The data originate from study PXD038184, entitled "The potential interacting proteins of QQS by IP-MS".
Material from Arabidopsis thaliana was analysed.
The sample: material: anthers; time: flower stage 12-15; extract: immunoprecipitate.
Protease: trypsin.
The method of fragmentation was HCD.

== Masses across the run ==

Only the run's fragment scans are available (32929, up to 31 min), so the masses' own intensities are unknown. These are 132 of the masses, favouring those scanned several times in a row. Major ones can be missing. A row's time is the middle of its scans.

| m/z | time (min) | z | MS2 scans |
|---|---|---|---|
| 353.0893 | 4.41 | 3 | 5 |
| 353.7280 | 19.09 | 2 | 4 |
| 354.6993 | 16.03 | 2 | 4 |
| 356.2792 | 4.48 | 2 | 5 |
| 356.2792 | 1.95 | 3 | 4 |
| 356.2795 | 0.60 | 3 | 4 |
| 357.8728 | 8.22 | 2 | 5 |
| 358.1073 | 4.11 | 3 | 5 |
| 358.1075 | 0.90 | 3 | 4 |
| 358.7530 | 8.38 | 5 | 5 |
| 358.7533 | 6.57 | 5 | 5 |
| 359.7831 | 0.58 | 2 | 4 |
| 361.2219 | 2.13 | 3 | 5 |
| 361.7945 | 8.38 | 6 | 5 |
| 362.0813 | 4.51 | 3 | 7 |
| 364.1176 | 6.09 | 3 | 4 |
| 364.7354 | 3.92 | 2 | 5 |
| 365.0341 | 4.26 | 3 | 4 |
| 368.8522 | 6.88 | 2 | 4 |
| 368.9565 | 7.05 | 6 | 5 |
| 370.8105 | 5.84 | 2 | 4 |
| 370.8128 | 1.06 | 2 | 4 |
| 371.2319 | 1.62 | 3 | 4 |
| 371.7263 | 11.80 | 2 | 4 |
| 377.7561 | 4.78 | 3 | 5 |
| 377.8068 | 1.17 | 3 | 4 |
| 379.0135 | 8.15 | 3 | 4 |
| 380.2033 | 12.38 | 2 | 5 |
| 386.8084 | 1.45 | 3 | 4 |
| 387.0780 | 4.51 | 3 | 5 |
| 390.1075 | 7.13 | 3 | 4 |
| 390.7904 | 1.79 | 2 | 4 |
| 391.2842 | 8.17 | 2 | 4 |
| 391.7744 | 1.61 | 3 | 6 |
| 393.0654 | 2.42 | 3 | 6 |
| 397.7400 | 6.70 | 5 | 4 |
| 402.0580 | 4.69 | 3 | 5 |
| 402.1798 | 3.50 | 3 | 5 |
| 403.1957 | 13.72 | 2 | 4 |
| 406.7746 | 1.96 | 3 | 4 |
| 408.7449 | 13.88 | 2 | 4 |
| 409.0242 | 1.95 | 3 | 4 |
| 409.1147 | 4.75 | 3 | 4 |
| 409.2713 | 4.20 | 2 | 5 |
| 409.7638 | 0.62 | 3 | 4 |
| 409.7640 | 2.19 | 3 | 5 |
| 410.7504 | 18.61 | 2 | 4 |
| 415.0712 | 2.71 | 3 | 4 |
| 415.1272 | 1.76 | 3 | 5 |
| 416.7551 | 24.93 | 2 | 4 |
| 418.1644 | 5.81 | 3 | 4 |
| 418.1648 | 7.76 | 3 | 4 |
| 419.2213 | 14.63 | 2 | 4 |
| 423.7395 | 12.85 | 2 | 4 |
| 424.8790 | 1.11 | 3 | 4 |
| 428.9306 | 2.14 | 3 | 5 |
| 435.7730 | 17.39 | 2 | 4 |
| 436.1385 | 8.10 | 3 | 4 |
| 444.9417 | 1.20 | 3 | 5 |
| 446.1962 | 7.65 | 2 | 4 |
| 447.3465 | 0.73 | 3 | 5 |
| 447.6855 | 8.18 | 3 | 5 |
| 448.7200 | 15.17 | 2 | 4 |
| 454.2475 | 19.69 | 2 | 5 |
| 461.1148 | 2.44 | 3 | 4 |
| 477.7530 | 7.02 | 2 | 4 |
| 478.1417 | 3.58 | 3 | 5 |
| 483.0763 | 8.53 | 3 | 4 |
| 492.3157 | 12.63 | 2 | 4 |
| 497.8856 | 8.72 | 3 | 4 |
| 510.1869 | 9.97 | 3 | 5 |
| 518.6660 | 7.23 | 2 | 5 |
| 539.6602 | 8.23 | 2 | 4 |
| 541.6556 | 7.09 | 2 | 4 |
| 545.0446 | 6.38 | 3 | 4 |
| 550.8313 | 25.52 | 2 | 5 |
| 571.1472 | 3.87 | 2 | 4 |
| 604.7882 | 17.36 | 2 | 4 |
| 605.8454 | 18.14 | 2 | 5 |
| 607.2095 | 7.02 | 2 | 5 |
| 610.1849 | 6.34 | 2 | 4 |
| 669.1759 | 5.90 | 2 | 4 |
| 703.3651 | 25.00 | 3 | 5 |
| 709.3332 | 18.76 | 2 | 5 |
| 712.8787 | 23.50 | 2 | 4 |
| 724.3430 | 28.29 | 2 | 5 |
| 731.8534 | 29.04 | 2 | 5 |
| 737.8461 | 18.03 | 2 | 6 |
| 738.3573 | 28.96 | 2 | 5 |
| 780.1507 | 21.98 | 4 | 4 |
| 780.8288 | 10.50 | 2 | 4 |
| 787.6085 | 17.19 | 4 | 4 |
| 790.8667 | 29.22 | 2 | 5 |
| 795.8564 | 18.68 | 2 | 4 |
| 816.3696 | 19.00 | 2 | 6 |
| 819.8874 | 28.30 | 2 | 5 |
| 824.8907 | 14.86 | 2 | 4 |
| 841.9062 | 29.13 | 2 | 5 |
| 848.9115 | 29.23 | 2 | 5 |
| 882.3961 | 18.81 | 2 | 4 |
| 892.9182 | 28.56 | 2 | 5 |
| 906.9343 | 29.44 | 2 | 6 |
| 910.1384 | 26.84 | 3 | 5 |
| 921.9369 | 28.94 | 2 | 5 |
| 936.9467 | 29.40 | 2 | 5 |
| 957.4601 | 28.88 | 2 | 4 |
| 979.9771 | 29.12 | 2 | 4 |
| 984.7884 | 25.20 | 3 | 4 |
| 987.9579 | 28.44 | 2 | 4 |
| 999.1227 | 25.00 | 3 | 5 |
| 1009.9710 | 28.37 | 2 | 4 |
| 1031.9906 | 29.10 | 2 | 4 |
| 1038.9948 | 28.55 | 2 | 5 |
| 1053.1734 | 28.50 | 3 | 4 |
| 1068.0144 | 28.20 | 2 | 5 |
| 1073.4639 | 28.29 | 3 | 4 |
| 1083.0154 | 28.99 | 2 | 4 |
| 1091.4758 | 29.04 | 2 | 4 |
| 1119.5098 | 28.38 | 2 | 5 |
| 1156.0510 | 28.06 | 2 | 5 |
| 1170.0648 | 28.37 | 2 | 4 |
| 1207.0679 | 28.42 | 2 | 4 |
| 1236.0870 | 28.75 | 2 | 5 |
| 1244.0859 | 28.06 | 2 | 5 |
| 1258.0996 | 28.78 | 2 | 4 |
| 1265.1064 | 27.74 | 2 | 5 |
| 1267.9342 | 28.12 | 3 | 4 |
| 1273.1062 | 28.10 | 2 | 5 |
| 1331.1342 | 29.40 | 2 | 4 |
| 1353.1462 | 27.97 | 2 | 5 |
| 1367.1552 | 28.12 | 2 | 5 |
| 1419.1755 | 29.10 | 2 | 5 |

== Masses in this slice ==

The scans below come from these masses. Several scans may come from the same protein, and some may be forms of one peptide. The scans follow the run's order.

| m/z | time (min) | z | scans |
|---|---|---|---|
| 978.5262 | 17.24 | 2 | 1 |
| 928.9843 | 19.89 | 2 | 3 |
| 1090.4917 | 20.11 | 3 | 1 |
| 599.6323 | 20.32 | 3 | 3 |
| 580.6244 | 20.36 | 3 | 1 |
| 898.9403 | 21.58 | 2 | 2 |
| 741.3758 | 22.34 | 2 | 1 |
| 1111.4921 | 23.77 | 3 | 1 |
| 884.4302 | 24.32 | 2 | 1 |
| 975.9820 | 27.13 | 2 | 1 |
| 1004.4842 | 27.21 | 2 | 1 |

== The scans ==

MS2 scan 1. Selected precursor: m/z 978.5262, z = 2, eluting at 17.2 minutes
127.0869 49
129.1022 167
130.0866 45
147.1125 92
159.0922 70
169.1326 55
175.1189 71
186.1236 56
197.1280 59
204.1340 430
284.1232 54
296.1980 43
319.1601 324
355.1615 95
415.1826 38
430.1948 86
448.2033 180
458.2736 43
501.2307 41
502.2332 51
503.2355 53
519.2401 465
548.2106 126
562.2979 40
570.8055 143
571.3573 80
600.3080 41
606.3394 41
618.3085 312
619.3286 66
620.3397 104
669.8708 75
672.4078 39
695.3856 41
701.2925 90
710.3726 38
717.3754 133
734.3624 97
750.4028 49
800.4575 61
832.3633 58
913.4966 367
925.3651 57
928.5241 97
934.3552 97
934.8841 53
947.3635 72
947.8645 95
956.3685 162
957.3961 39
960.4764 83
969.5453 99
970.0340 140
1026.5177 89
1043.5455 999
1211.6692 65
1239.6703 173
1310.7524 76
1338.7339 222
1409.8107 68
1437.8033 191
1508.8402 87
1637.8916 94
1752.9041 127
Best match: RTTVITQGADPVVVAEDGK
How sure: very high, 99%
Competing matches: n/a
Assignments: {"129.1022": "y1-H2O", "130.0866": "y1-NH3", "147.1125": "y1", "169.1326": "int PV-CO", "186.1236": "y2-H2O", "197.1280": "int PV", "204.1340": "y2", "284.1232": "int ADP", "296.1980": "int PVV", "319.1601": "y3", "415.1826": "int VAED", "430.1948": "y4-H2O", "448.2033": "y4", "458.2736": "b4", "501.2307": "y5-H2O", "519.2401": "y5", "570.8055": "b11^2", "571.3573": "b5", "618.3085": "y6", "620.3397": "b12^2", "669.8708": "b13^2", "672.4078": "b6", "717.3754": "y7", "800.4575": "b7", "913.4966": "y9", "928.5241": "b9", "1026.5177": "b10-NH3", "1043.5455": "b10", "1211.6692": "a12", "1239.6703": "b12", "1338.7339": "b13", "1409.8107": "a14", "1437.8033": "b14", "1508.8402": "b15", "1637.8916": "b16", "1752.9041": "b17"}

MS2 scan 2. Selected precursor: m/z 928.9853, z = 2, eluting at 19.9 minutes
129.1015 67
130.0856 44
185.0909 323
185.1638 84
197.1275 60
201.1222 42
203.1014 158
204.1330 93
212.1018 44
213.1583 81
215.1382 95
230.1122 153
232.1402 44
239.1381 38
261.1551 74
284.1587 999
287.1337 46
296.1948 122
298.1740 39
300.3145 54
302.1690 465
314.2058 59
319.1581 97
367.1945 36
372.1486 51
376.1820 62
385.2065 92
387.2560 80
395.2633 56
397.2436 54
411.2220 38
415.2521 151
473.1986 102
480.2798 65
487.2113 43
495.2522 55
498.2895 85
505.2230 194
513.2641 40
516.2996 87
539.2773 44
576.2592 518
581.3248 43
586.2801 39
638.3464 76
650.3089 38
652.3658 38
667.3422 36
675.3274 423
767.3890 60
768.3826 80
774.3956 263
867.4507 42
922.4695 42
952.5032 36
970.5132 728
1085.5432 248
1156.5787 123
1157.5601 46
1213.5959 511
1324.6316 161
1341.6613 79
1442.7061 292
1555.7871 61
Best match: TTVITQGADPVVVAED[Carbamidomethyl]GK
How sure: low, 40%
Competing matches: TTVITQGADPVVVAE[Carbamidomethyl]DGK, very low, 30%
The doubt is over which residue is modified.
Assignments (first sequence): {"129.1015": "y1-H2O", "130.0856": "y1-NH3", "185.0909": "b2-H2O", "185.1638": "int VI-CO", "197.1275": "int PV", "201.1222": "int TV", "203.1014": "b2", "204.1330": "y2", "212.1018": "int TQ-H2O", "213.1583": "int VI", "215.1382": "int IT", "230.1122": "int TQ", "284.1587": "b3-H2O", "287.1337": "int TQG", "296.1948": "int PVV", "302.1690": "b3", "314.2058": "int TVI", "372.1486": "int QGAD", "376.1820": "y3", "387.2560": "a4", "395.2633": "int PVVV", "397.2436": "b4-H2O", "411.2220": "int DPVV", "415.2521": "b4", "487.2113": "y4-H2O", "498.2895": "b5-H2O", "505.2230": "y4", "516.2996": "b5", "576.2592": "y5", "675.3274": "y6", "774.3956": "y7", "952.5032": "y9-H2O", "970.5132": "y9", "1085.5432": "y10", "1156.5787": "y11", "1213.5959": "y12", "1324.6316": "y13-NH3", "1341.6613": "y13", "1442.7061": "y14", "1555.7871": "y15"}

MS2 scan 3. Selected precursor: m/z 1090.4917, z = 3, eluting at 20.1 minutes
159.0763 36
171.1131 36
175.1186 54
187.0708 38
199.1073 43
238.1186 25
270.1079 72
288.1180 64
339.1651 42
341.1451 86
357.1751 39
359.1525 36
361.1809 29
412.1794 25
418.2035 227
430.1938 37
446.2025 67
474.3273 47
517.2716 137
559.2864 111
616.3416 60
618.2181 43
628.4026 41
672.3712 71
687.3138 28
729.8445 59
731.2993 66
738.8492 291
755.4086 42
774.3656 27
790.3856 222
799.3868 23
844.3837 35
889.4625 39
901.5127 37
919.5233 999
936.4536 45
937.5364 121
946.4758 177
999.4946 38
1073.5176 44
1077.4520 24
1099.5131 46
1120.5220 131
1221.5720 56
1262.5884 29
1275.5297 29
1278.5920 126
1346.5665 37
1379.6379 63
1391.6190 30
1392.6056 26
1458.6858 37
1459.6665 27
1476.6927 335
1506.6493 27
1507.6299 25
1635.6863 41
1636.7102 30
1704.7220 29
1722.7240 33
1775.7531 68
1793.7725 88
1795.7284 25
Best match: DATAAGVNVHYYEDEATPTGTC[Carbamidomethyl]GVC[Carbamidomethyl]VLGGER
How sure: very high, 98%
Competing matches: n/a
Assignments: {"159.0763": "a2", "175.1186": "y1", "187.0708": "b2", "270.1079": "b3-H2O", "288.1180": "b3", "341.1451": "b4-H2O", "357.1751": "int TPTG", "359.1525": "b4", "361.1809": "y3", "412.1794": "b5-H2O", "418.2035": "y4", "430.1938": "b5", "687.3138": "b13-H2O^2", "790.3856": "y7", "799.3868": "b9", "936.4536": "b10", "946.4758": "y9", "1077.4520": "y20-NH3^2", "1099.5131": "b11", "1391.6190": "b13", "1506.6493": "b14", "1635.6863": "b15"}

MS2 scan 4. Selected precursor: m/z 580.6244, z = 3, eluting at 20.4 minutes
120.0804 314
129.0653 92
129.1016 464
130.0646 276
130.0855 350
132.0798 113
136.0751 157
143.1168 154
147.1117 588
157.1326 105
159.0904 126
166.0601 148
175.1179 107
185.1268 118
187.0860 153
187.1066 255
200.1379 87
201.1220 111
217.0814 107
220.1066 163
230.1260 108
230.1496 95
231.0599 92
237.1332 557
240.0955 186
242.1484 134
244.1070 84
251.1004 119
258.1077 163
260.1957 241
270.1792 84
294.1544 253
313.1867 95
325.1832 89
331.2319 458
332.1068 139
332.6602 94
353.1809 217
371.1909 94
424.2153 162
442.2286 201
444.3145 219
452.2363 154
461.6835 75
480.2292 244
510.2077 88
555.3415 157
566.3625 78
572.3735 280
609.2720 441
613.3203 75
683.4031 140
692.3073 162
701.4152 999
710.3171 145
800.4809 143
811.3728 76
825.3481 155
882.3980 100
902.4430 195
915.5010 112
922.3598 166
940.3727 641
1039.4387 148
Best match: VHGWETDDVEQIAIK
How sure: very high, 99%
Competing matches: n/a
Assignments: {"129.1016": "y1-H2O", "130.0855": "y1-NH3", "147.1117": "y1", "157.1326": "int IA-CO", "159.0904": "W immonium", "185.1268": "int IA", "217.0814": "int TD", "231.0599": "int DD", "237.1332": "b2", "240.0955": "int EQ-H2O", "242.1484": "int QI", "244.1070": "int GW", "258.1077": "int EQ", "260.1957": "y2", "294.1544": "b3", "313.1867": "int QIA", "331.2319": "y3", "332.1068": "int TDD", "353.1809": "int EQI-H2O", "371.1909": "int EQI", "442.2286": "int EQIA", "444.3145": "y4", "452.2363": "a4", "461.6835": "b8-H2O^2", "480.2292": "b4", "510.2077": "int HGWE", "555.3415": "y5-NH3", "572.3735": "y5", "609.2720": "b5", "683.4031": "y6-H2O", "692.3073": "b6-H2O", "701.4152": "y6", "710.3171": "b6", "800.4809": "y7", "825.3481": "b7", "915.5010": "y8", "922.3598": "b8-H2O", "940.3727": "b8", "1039.4387": "b9"}

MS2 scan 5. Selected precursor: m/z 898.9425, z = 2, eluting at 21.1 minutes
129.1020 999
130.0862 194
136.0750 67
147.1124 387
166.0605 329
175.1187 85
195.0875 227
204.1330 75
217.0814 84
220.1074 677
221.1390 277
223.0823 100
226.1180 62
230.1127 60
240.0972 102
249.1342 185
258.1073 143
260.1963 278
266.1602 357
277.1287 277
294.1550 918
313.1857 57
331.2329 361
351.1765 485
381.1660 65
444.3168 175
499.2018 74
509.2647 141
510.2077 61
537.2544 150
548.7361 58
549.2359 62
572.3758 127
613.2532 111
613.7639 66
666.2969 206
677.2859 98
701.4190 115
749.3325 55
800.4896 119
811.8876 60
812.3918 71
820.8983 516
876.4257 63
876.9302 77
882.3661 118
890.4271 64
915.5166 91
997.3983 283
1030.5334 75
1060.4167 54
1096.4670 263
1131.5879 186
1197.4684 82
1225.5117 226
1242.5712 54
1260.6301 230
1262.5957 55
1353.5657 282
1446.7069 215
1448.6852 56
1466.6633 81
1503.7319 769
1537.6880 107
Best match: [Carbamidomethyl]-VHGWETDDVEQIAIK
How sure: low, 40%
Competing matches: VH[Carbamidomethyl]GWETDDVEQIAIK, very low, 25%
The doubt is over which residue is modified.
Assignments (first sequence): {"129.1020": "a1", "130.0862": "y1-NH3", "147.1124": "y1", "195.0875": "int HG", "217.0814": "int TD", "230.1127": "int EQ-CO", "240.0972": "int EQ-H2O", "258.1073": "int EQ", "260.1963": "y2", "266.1602": "a2", "294.1550": "b2", "313.1857": "int QIA", "331.2329": "y3", "351.1765": "b3", "381.1660": "int HGW", "444.3168": "y4", "499.2018": "b8^2", "510.2077": "int HGWE", "537.2544": "b4", "548.7361": "b9^2", "549.2359": "b9^2 13C", "572.3758": "y5", "613.2532": "b10^2", "666.2969": "b5", "677.2859": "b11^2", "701.4190": "y6", "749.3325": "b6-H2O", "800.4896": "y7", "811.8876": "y14-H2O^2", "812.3918": "y14-NH3^2", "820.8983": "y14^2", "882.3661": "b7", "890.4271": "prec-NH3^2", "915.5166": "y8", "997.3983": "b8", "1030.5334": "y9", "1096.4670": "b9", "1131.5879": "y10", "1225.5117": "b10", "1260.6301": "y11", "1353.5657": "b11", "1446.7069": "y12", "1466.6633": "b12", "1503.7319": "y13", "1537.6880": "b13"}

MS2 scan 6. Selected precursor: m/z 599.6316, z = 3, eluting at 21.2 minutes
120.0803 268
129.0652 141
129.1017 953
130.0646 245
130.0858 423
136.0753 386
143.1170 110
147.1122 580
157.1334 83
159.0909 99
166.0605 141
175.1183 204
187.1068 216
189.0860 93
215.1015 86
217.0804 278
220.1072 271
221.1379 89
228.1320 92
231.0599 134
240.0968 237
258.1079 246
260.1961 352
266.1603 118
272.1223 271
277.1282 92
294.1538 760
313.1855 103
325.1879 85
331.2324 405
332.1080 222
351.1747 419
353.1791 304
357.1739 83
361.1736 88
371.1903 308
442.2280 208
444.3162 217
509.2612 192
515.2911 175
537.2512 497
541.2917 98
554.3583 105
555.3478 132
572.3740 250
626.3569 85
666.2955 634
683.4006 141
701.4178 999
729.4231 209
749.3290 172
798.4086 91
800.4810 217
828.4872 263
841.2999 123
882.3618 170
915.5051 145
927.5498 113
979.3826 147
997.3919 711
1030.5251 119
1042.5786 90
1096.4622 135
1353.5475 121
Best match: [Carbamidomethyl]-VHGWETDDVEQIAIK
How sure: low, 45%
Competing matches: VH[Carbamidomethyl]GWETDDVEQIAIK, very low, 25%
The doubt is over which residue is modified.
Assignments (first sequence): {"129.1017": "a1", "130.0858": "y1-NH3", "147.1122": "y1", "159.0909": "W immonium", "187.1068": "int DV-CO", "189.0860": "int TD-CO", "215.1015": "int DV", "217.0804": "int TD", "231.0599": "int DD", "240.0968": "int EQ-H2O", "258.1079": "int EQ", "260.1961": "y2", "266.1603": "a2", "294.1538": "b2", "313.1855": "int QIA", "331.2324": "y3", "332.1080": "int TDD", "351.1747": "b3", "353.1791": "int EQI-H2O", "357.1739": "int VEQ", "371.1903": "int EQI", "442.2280": "int EQIA", "444.3162": "y4", "509.2612": "a4", "537.2512": "b4", "555.3478": "y5-NH3", "572.3740": "y5", "666.2955": "b5", "683.4006": "y6-H2O", "701.4178": "y6", "749.3290": "b6-H2O", "800.4810": "y7", "882.3618": "b7", "915.5051": "y8", "979.3826": "b8-H2O", "997.3919": "b8", "1030.5251": "y9", "1096.4622": "b9", "1353.5475": "b11"}

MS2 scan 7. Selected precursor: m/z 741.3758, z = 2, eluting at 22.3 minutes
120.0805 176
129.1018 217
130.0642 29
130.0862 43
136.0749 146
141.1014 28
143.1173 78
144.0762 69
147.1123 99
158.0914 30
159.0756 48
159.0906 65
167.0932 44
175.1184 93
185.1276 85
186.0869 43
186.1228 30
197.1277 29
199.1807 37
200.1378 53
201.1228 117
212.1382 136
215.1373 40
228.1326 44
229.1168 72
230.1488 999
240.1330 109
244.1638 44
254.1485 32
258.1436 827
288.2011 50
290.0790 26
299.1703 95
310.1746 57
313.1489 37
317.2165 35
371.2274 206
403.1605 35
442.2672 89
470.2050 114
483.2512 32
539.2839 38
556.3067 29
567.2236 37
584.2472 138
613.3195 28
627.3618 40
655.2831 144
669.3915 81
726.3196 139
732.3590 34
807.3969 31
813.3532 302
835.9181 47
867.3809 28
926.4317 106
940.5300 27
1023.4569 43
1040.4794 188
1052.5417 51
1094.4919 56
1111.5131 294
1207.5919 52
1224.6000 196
Best match: [Carbamidomethyl]-SLIANLSAANC[Carbamidomethyl]YK
How sure: moderate, 70%
Competing matches: n/a
Assignments: {"129.1018": "y1-H2O", "130.0862": "y1-NH3", "136.0749": "Y immonium", "147.1123": "y1", "158.0914": "int AN-CO", "159.0756": "int SA", "185.1276": "int IA", "186.0869": "int AN", "200.1378": "int NL-CO", "201.1228": "int LS", "228.1326": "int NL", "230.1488": "a2", "240.1330": "b2-H2O", "258.1436": "b2", "299.1703": "int IAN", "310.1746": "y2", "371.2274": "b3", "442.2672": "b4", "470.2050": "y3", "539.2839": "b5-NH3", "556.3067": "b5", "567.2236": "y4-NH3", "584.2472": "y4", "655.2831": "y5", "669.3915": "b6", "726.3196": "y6", "732.3590": "prec-H2O^2", "813.3532": "y7", "926.4317": "y8", "1023.4569": "y9-NH3", "1040.4794": "y9", "1094.4919": "y10-NH3", "1111.5131": "y10", "1224.6000": "y11"}

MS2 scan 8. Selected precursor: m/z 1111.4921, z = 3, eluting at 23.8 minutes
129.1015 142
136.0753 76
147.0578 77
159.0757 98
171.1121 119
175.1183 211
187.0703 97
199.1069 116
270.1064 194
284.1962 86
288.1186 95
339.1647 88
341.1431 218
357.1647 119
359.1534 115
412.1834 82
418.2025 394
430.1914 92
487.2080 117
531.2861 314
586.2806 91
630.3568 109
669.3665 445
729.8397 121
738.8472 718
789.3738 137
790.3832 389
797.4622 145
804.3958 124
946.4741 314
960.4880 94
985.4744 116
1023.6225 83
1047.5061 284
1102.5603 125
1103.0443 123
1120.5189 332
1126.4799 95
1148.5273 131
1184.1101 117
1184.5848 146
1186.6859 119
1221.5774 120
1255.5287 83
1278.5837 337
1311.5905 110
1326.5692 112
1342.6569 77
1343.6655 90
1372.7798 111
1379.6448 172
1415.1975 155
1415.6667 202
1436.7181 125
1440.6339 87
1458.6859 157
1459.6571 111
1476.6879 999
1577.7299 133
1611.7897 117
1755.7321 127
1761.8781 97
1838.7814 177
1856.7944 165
Best match: DATAAGVYVHYYEDEATPTGTC[Propionamide]GVC[Carbamidomethyl]VLGGER
How sure: low, 40%
Competing matches: n/a
Assignments: {"136.0753": "Y immonium", "159.0757": "a2", "171.1121": "int LG", "175.1183": "y1", "187.0703": "b2", "199.1069": "int TP", "270.1064": "b3-H2O", "288.1186": "b3", "341.1431": "b4-H2O", "359.1534": "b4", "412.1834": "b5-H2O", "418.2025": "y4", "430.1914": "b5", "487.2080": "b6", "531.2861": "y5", "586.2806": "b7", "630.3568": "y6", "729.8397": "y14-H2O^2", "738.8472": "y14^2", "789.3738": "y15^2", "790.3832": "y7", "946.4741": "y9", "985.4744": "b10", "1120.5189": "y10", "1148.5273": "b11", "1221.5774": "y11", "1278.5837": "y12", "1311.5905": "b12", "1379.6448": "y13", "1440.6339": "b13", "1458.6859": "y14-H2O", "1459.6571": "y14-NH3", "1476.6879": "y14", "1577.7299": "y15", "1755.7321": "b16", "1838.7814": "b17-H2O", "1856.7944": "b17"}

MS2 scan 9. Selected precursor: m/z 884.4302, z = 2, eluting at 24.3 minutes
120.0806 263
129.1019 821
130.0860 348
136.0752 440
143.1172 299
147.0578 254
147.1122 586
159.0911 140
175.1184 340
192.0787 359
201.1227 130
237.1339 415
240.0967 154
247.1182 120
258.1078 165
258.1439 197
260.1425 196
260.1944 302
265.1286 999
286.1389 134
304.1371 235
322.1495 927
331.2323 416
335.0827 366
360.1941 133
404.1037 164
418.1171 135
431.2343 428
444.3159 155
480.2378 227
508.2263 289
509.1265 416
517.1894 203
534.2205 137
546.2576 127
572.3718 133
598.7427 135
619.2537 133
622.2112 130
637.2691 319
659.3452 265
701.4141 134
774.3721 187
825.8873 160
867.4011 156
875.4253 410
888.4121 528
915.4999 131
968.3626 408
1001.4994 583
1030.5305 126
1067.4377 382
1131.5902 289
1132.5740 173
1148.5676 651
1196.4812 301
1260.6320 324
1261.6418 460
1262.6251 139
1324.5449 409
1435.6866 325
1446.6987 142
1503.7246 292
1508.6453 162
Against scan 4, the neutral mass is about 27.99 Da heavier. Recurring here: that scan's y1, y2, y3, y4, y5, y6 and y8. Shifted by that mass: that scan's b2 to 265.1286, b3 to 322.1495, b4 to 508.2263, b5 to 637.2691, b8 to 968.3626.
Best match: [Formyl]-VHGWETDDVEQIAIK
How sure: moderate, 70%
Competing matches: n/a
Assignments: {"129.1019": "y1-H2O", "130.0860": "y1-NH3", "147.1122": "y1", "159.0911": "W immonium", "237.1339": "a2", "240.0967": "int EQ-H2O", "247.1182": "b2-H2O", "258.1078": "int EQ", "260.1944": "y2", "265.1286": "b2", "304.1371": "b3-H2O", "322.1495": "b3", "331.2323": "y3", "444.3159": "y4", "508.2263": "b4", "534.2205": "b9^2", "572.3718": "y5", "598.7427": "b10^2", "619.2537": "b5-H2O", "637.2691": "b5", "701.4141": "y6", "875.4253": "prec-H2O^2", "915.4999": "y8", "968.3626": "b8", "1030.5305": "y9", "1067.4377": "b9", "1131.5902": "y10", "1196.4812": "b10", "1260.6320": "y11", "1261.6418": "y11 13C", "1324.5449": "b11", "1446.6987": "y12", "1503.7246": "y13", "1508.6453": "b13"}

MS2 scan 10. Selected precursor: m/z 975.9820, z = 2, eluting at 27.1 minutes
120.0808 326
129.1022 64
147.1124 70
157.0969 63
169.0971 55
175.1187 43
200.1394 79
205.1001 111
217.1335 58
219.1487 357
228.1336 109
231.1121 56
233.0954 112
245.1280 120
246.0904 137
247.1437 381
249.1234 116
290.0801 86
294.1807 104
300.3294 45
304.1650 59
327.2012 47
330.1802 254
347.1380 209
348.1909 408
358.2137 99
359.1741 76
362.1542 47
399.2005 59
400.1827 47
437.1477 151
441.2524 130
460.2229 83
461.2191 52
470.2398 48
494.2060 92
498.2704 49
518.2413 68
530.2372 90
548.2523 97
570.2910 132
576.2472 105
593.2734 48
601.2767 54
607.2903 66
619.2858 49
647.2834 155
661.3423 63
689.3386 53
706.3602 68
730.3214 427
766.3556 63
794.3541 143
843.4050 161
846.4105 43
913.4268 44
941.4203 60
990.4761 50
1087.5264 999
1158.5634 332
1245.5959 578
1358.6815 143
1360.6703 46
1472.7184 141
Best match: VFTMNLSAPFIC[Carbamidomethyl]EFFK
How sure: very high, 99%
Competing matches: n/a
Assignments: {"120.0808": "F immonium", "129.1022": "y1-H2O", "147.1124": "y1", "169.0971": "int AP", "200.1394": "int NL-CO", "205.1001": "int TM-CO", "217.1335": "int PF-CO", "219.1487": "a2", "228.1336": "int NL", "231.1121": "int FT-H2O", "233.0954": "int TM", "245.1280": "int PF", "246.0904": "int MN", "247.1437": "b2", "249.1234": "int FT", "290.0801": "int C[Carbamidomethyl]E", "294.1807": "y2", "330.1802": "b3-H2O", "347.1380": "int TMN", "348.1909": "b3", "358.2137": "int PFI", "359.1741": "int MNL", "437.1477": "int C[Carbamidomethyl]EF", "441.2524": "y3", "460.2229": "int TMNL", "461.2191": "b4-H2O", "494.2060": "int FTMN", "518.2413": "int PFIC[Carbamidomethyl]", "570.2910": "y4", "576.2472": "b5-NH3", "593.2734": "b5", "647.2834": "int PFIC[Carbamidomethyl]E", "706.3602": "b6", "730.3214": "y5", "794.3541": "int PFIC[Carbamidomethyl]EF", "843.4050": "y6", "846.4105": "b8-H2O", "990.4761": "y7", "1087.5264": "y8", "1158.5634": "y9", "1245.5959": "y10", "1358.6815": "y11", "1472.7184": "y12"}

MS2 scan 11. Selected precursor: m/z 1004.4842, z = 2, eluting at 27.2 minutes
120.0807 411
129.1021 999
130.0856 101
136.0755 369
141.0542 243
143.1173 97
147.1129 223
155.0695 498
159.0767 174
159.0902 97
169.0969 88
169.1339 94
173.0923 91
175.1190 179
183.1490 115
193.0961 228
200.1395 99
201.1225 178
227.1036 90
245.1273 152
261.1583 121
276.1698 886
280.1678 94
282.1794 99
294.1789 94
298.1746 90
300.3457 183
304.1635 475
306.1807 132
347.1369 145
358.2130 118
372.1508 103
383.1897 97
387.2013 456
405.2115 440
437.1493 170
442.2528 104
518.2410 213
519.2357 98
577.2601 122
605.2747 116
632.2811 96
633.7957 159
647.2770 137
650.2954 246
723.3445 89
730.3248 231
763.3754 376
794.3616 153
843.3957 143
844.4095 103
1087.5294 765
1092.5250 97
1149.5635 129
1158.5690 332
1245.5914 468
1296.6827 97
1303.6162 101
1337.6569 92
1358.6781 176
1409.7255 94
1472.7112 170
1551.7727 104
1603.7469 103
Compared with scan 10, this peptide measures about 57.00 Da heavier. The peaks in common include that scan's y2, y5, y6, y8, y9, y10, y11 and y12. Moved by the same mass: that scan's b6 to 763.3754.
Best match: [Carbamidomethyl]-VFTMNLSAPFIC[Carbamidomethyl]EFFK
How sure: moderate, 75%
Competing matches: n/a
Assignments: {"120.0807": "F immonium", "129.1021": "a1", "130.0856": "y1-NH3", "147.1129": "y1", "159.0767": "int SA", "169.0969": "int AP", "201.1225": "int LS", "245.1273": "int PF", "261.1583": "int FI", "276.1698": "a2", "294.1789": "y2", "304.1635": "b2", "347.1369": "int TMN", "358.2130": "int PFI", "387.2013": "b3-H2O", "405.2115": "b3", "437.1493": "int C[Carbamidomethyl]EF", "518.2410": "b4-H2O", "632.2811": "b5-H2O", "650.2954": "b5", "730.3248": "y5", "763.3754": "b6", "843.3957": "y6", "844.4095": "y14-NH3^2", "1087.5294": "y8", "1158.5690": "y9", "1245.5914": "y10", "1358.6781": "y11", "1472.7112": "y12", "1603.7469": "y13"}

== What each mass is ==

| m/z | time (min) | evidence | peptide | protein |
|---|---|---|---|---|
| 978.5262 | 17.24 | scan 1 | RTTVITQGADPVVVAEDGK | ADK1 (or a close relative) |
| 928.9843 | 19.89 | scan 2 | TTVITQGADPVVVAED[Carbamidomethyl]GK (only a guess) | ADK1 (or a close relative), if the peptide is right |
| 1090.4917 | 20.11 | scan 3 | DATAAGVNVHYYEDEATPTGTC[Carbamidomethyl]GVC[Carbamidomethyl]VLGGER | a variant or close relative of ADK1 |
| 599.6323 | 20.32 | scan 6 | [Carbamidomethyl]-VHGWETDDVEQIAIK (only a guess) | ADK1, if the peptide is right |
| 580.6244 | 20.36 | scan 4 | VHGWETDDVEQIAIK | ADK1 |
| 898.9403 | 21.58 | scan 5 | [Carbamidomethyl]-VHGWETDDVEQIAIK (only a guess) | ADK1, if the peptide is right |
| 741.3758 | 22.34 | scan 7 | [Carbamidomethyl]-SLIANLSAANC[Carbamidomethyl]YK (uncertain) | ADK1 (or a close relative), if the peptide is right |
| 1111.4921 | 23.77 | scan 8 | DATAAGVYVHYYEDEATPTGTC[Propionamide]GVC[Carbamidomethyl]VLGGER (only a guess) | ADK1, if the peptide is right |
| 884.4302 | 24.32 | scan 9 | [Formyl]-VHGWETDDVEQIAIK (uncertain) | ADK1, if the peptide is right |
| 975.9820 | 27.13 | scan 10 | VFTMNLSAPFIC[Carbamidomethyl]EFFK | ADK1 (or a close relative) |
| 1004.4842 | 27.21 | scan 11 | [Carbamidomethyl]-VFTMNLSAPFIC[Carbamidomethyl]EFFK (uncertain) | ADK1 (or a close relative), if the peptide is right |

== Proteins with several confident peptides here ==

- Scans 1, 3, 4 and 10: 4 peptides of Adenosine kinase 1 (ADK1, Q9SF85) or of its close relatives. Scans 2, 5, 6, 7, 8, 9 and 11 may belong here too.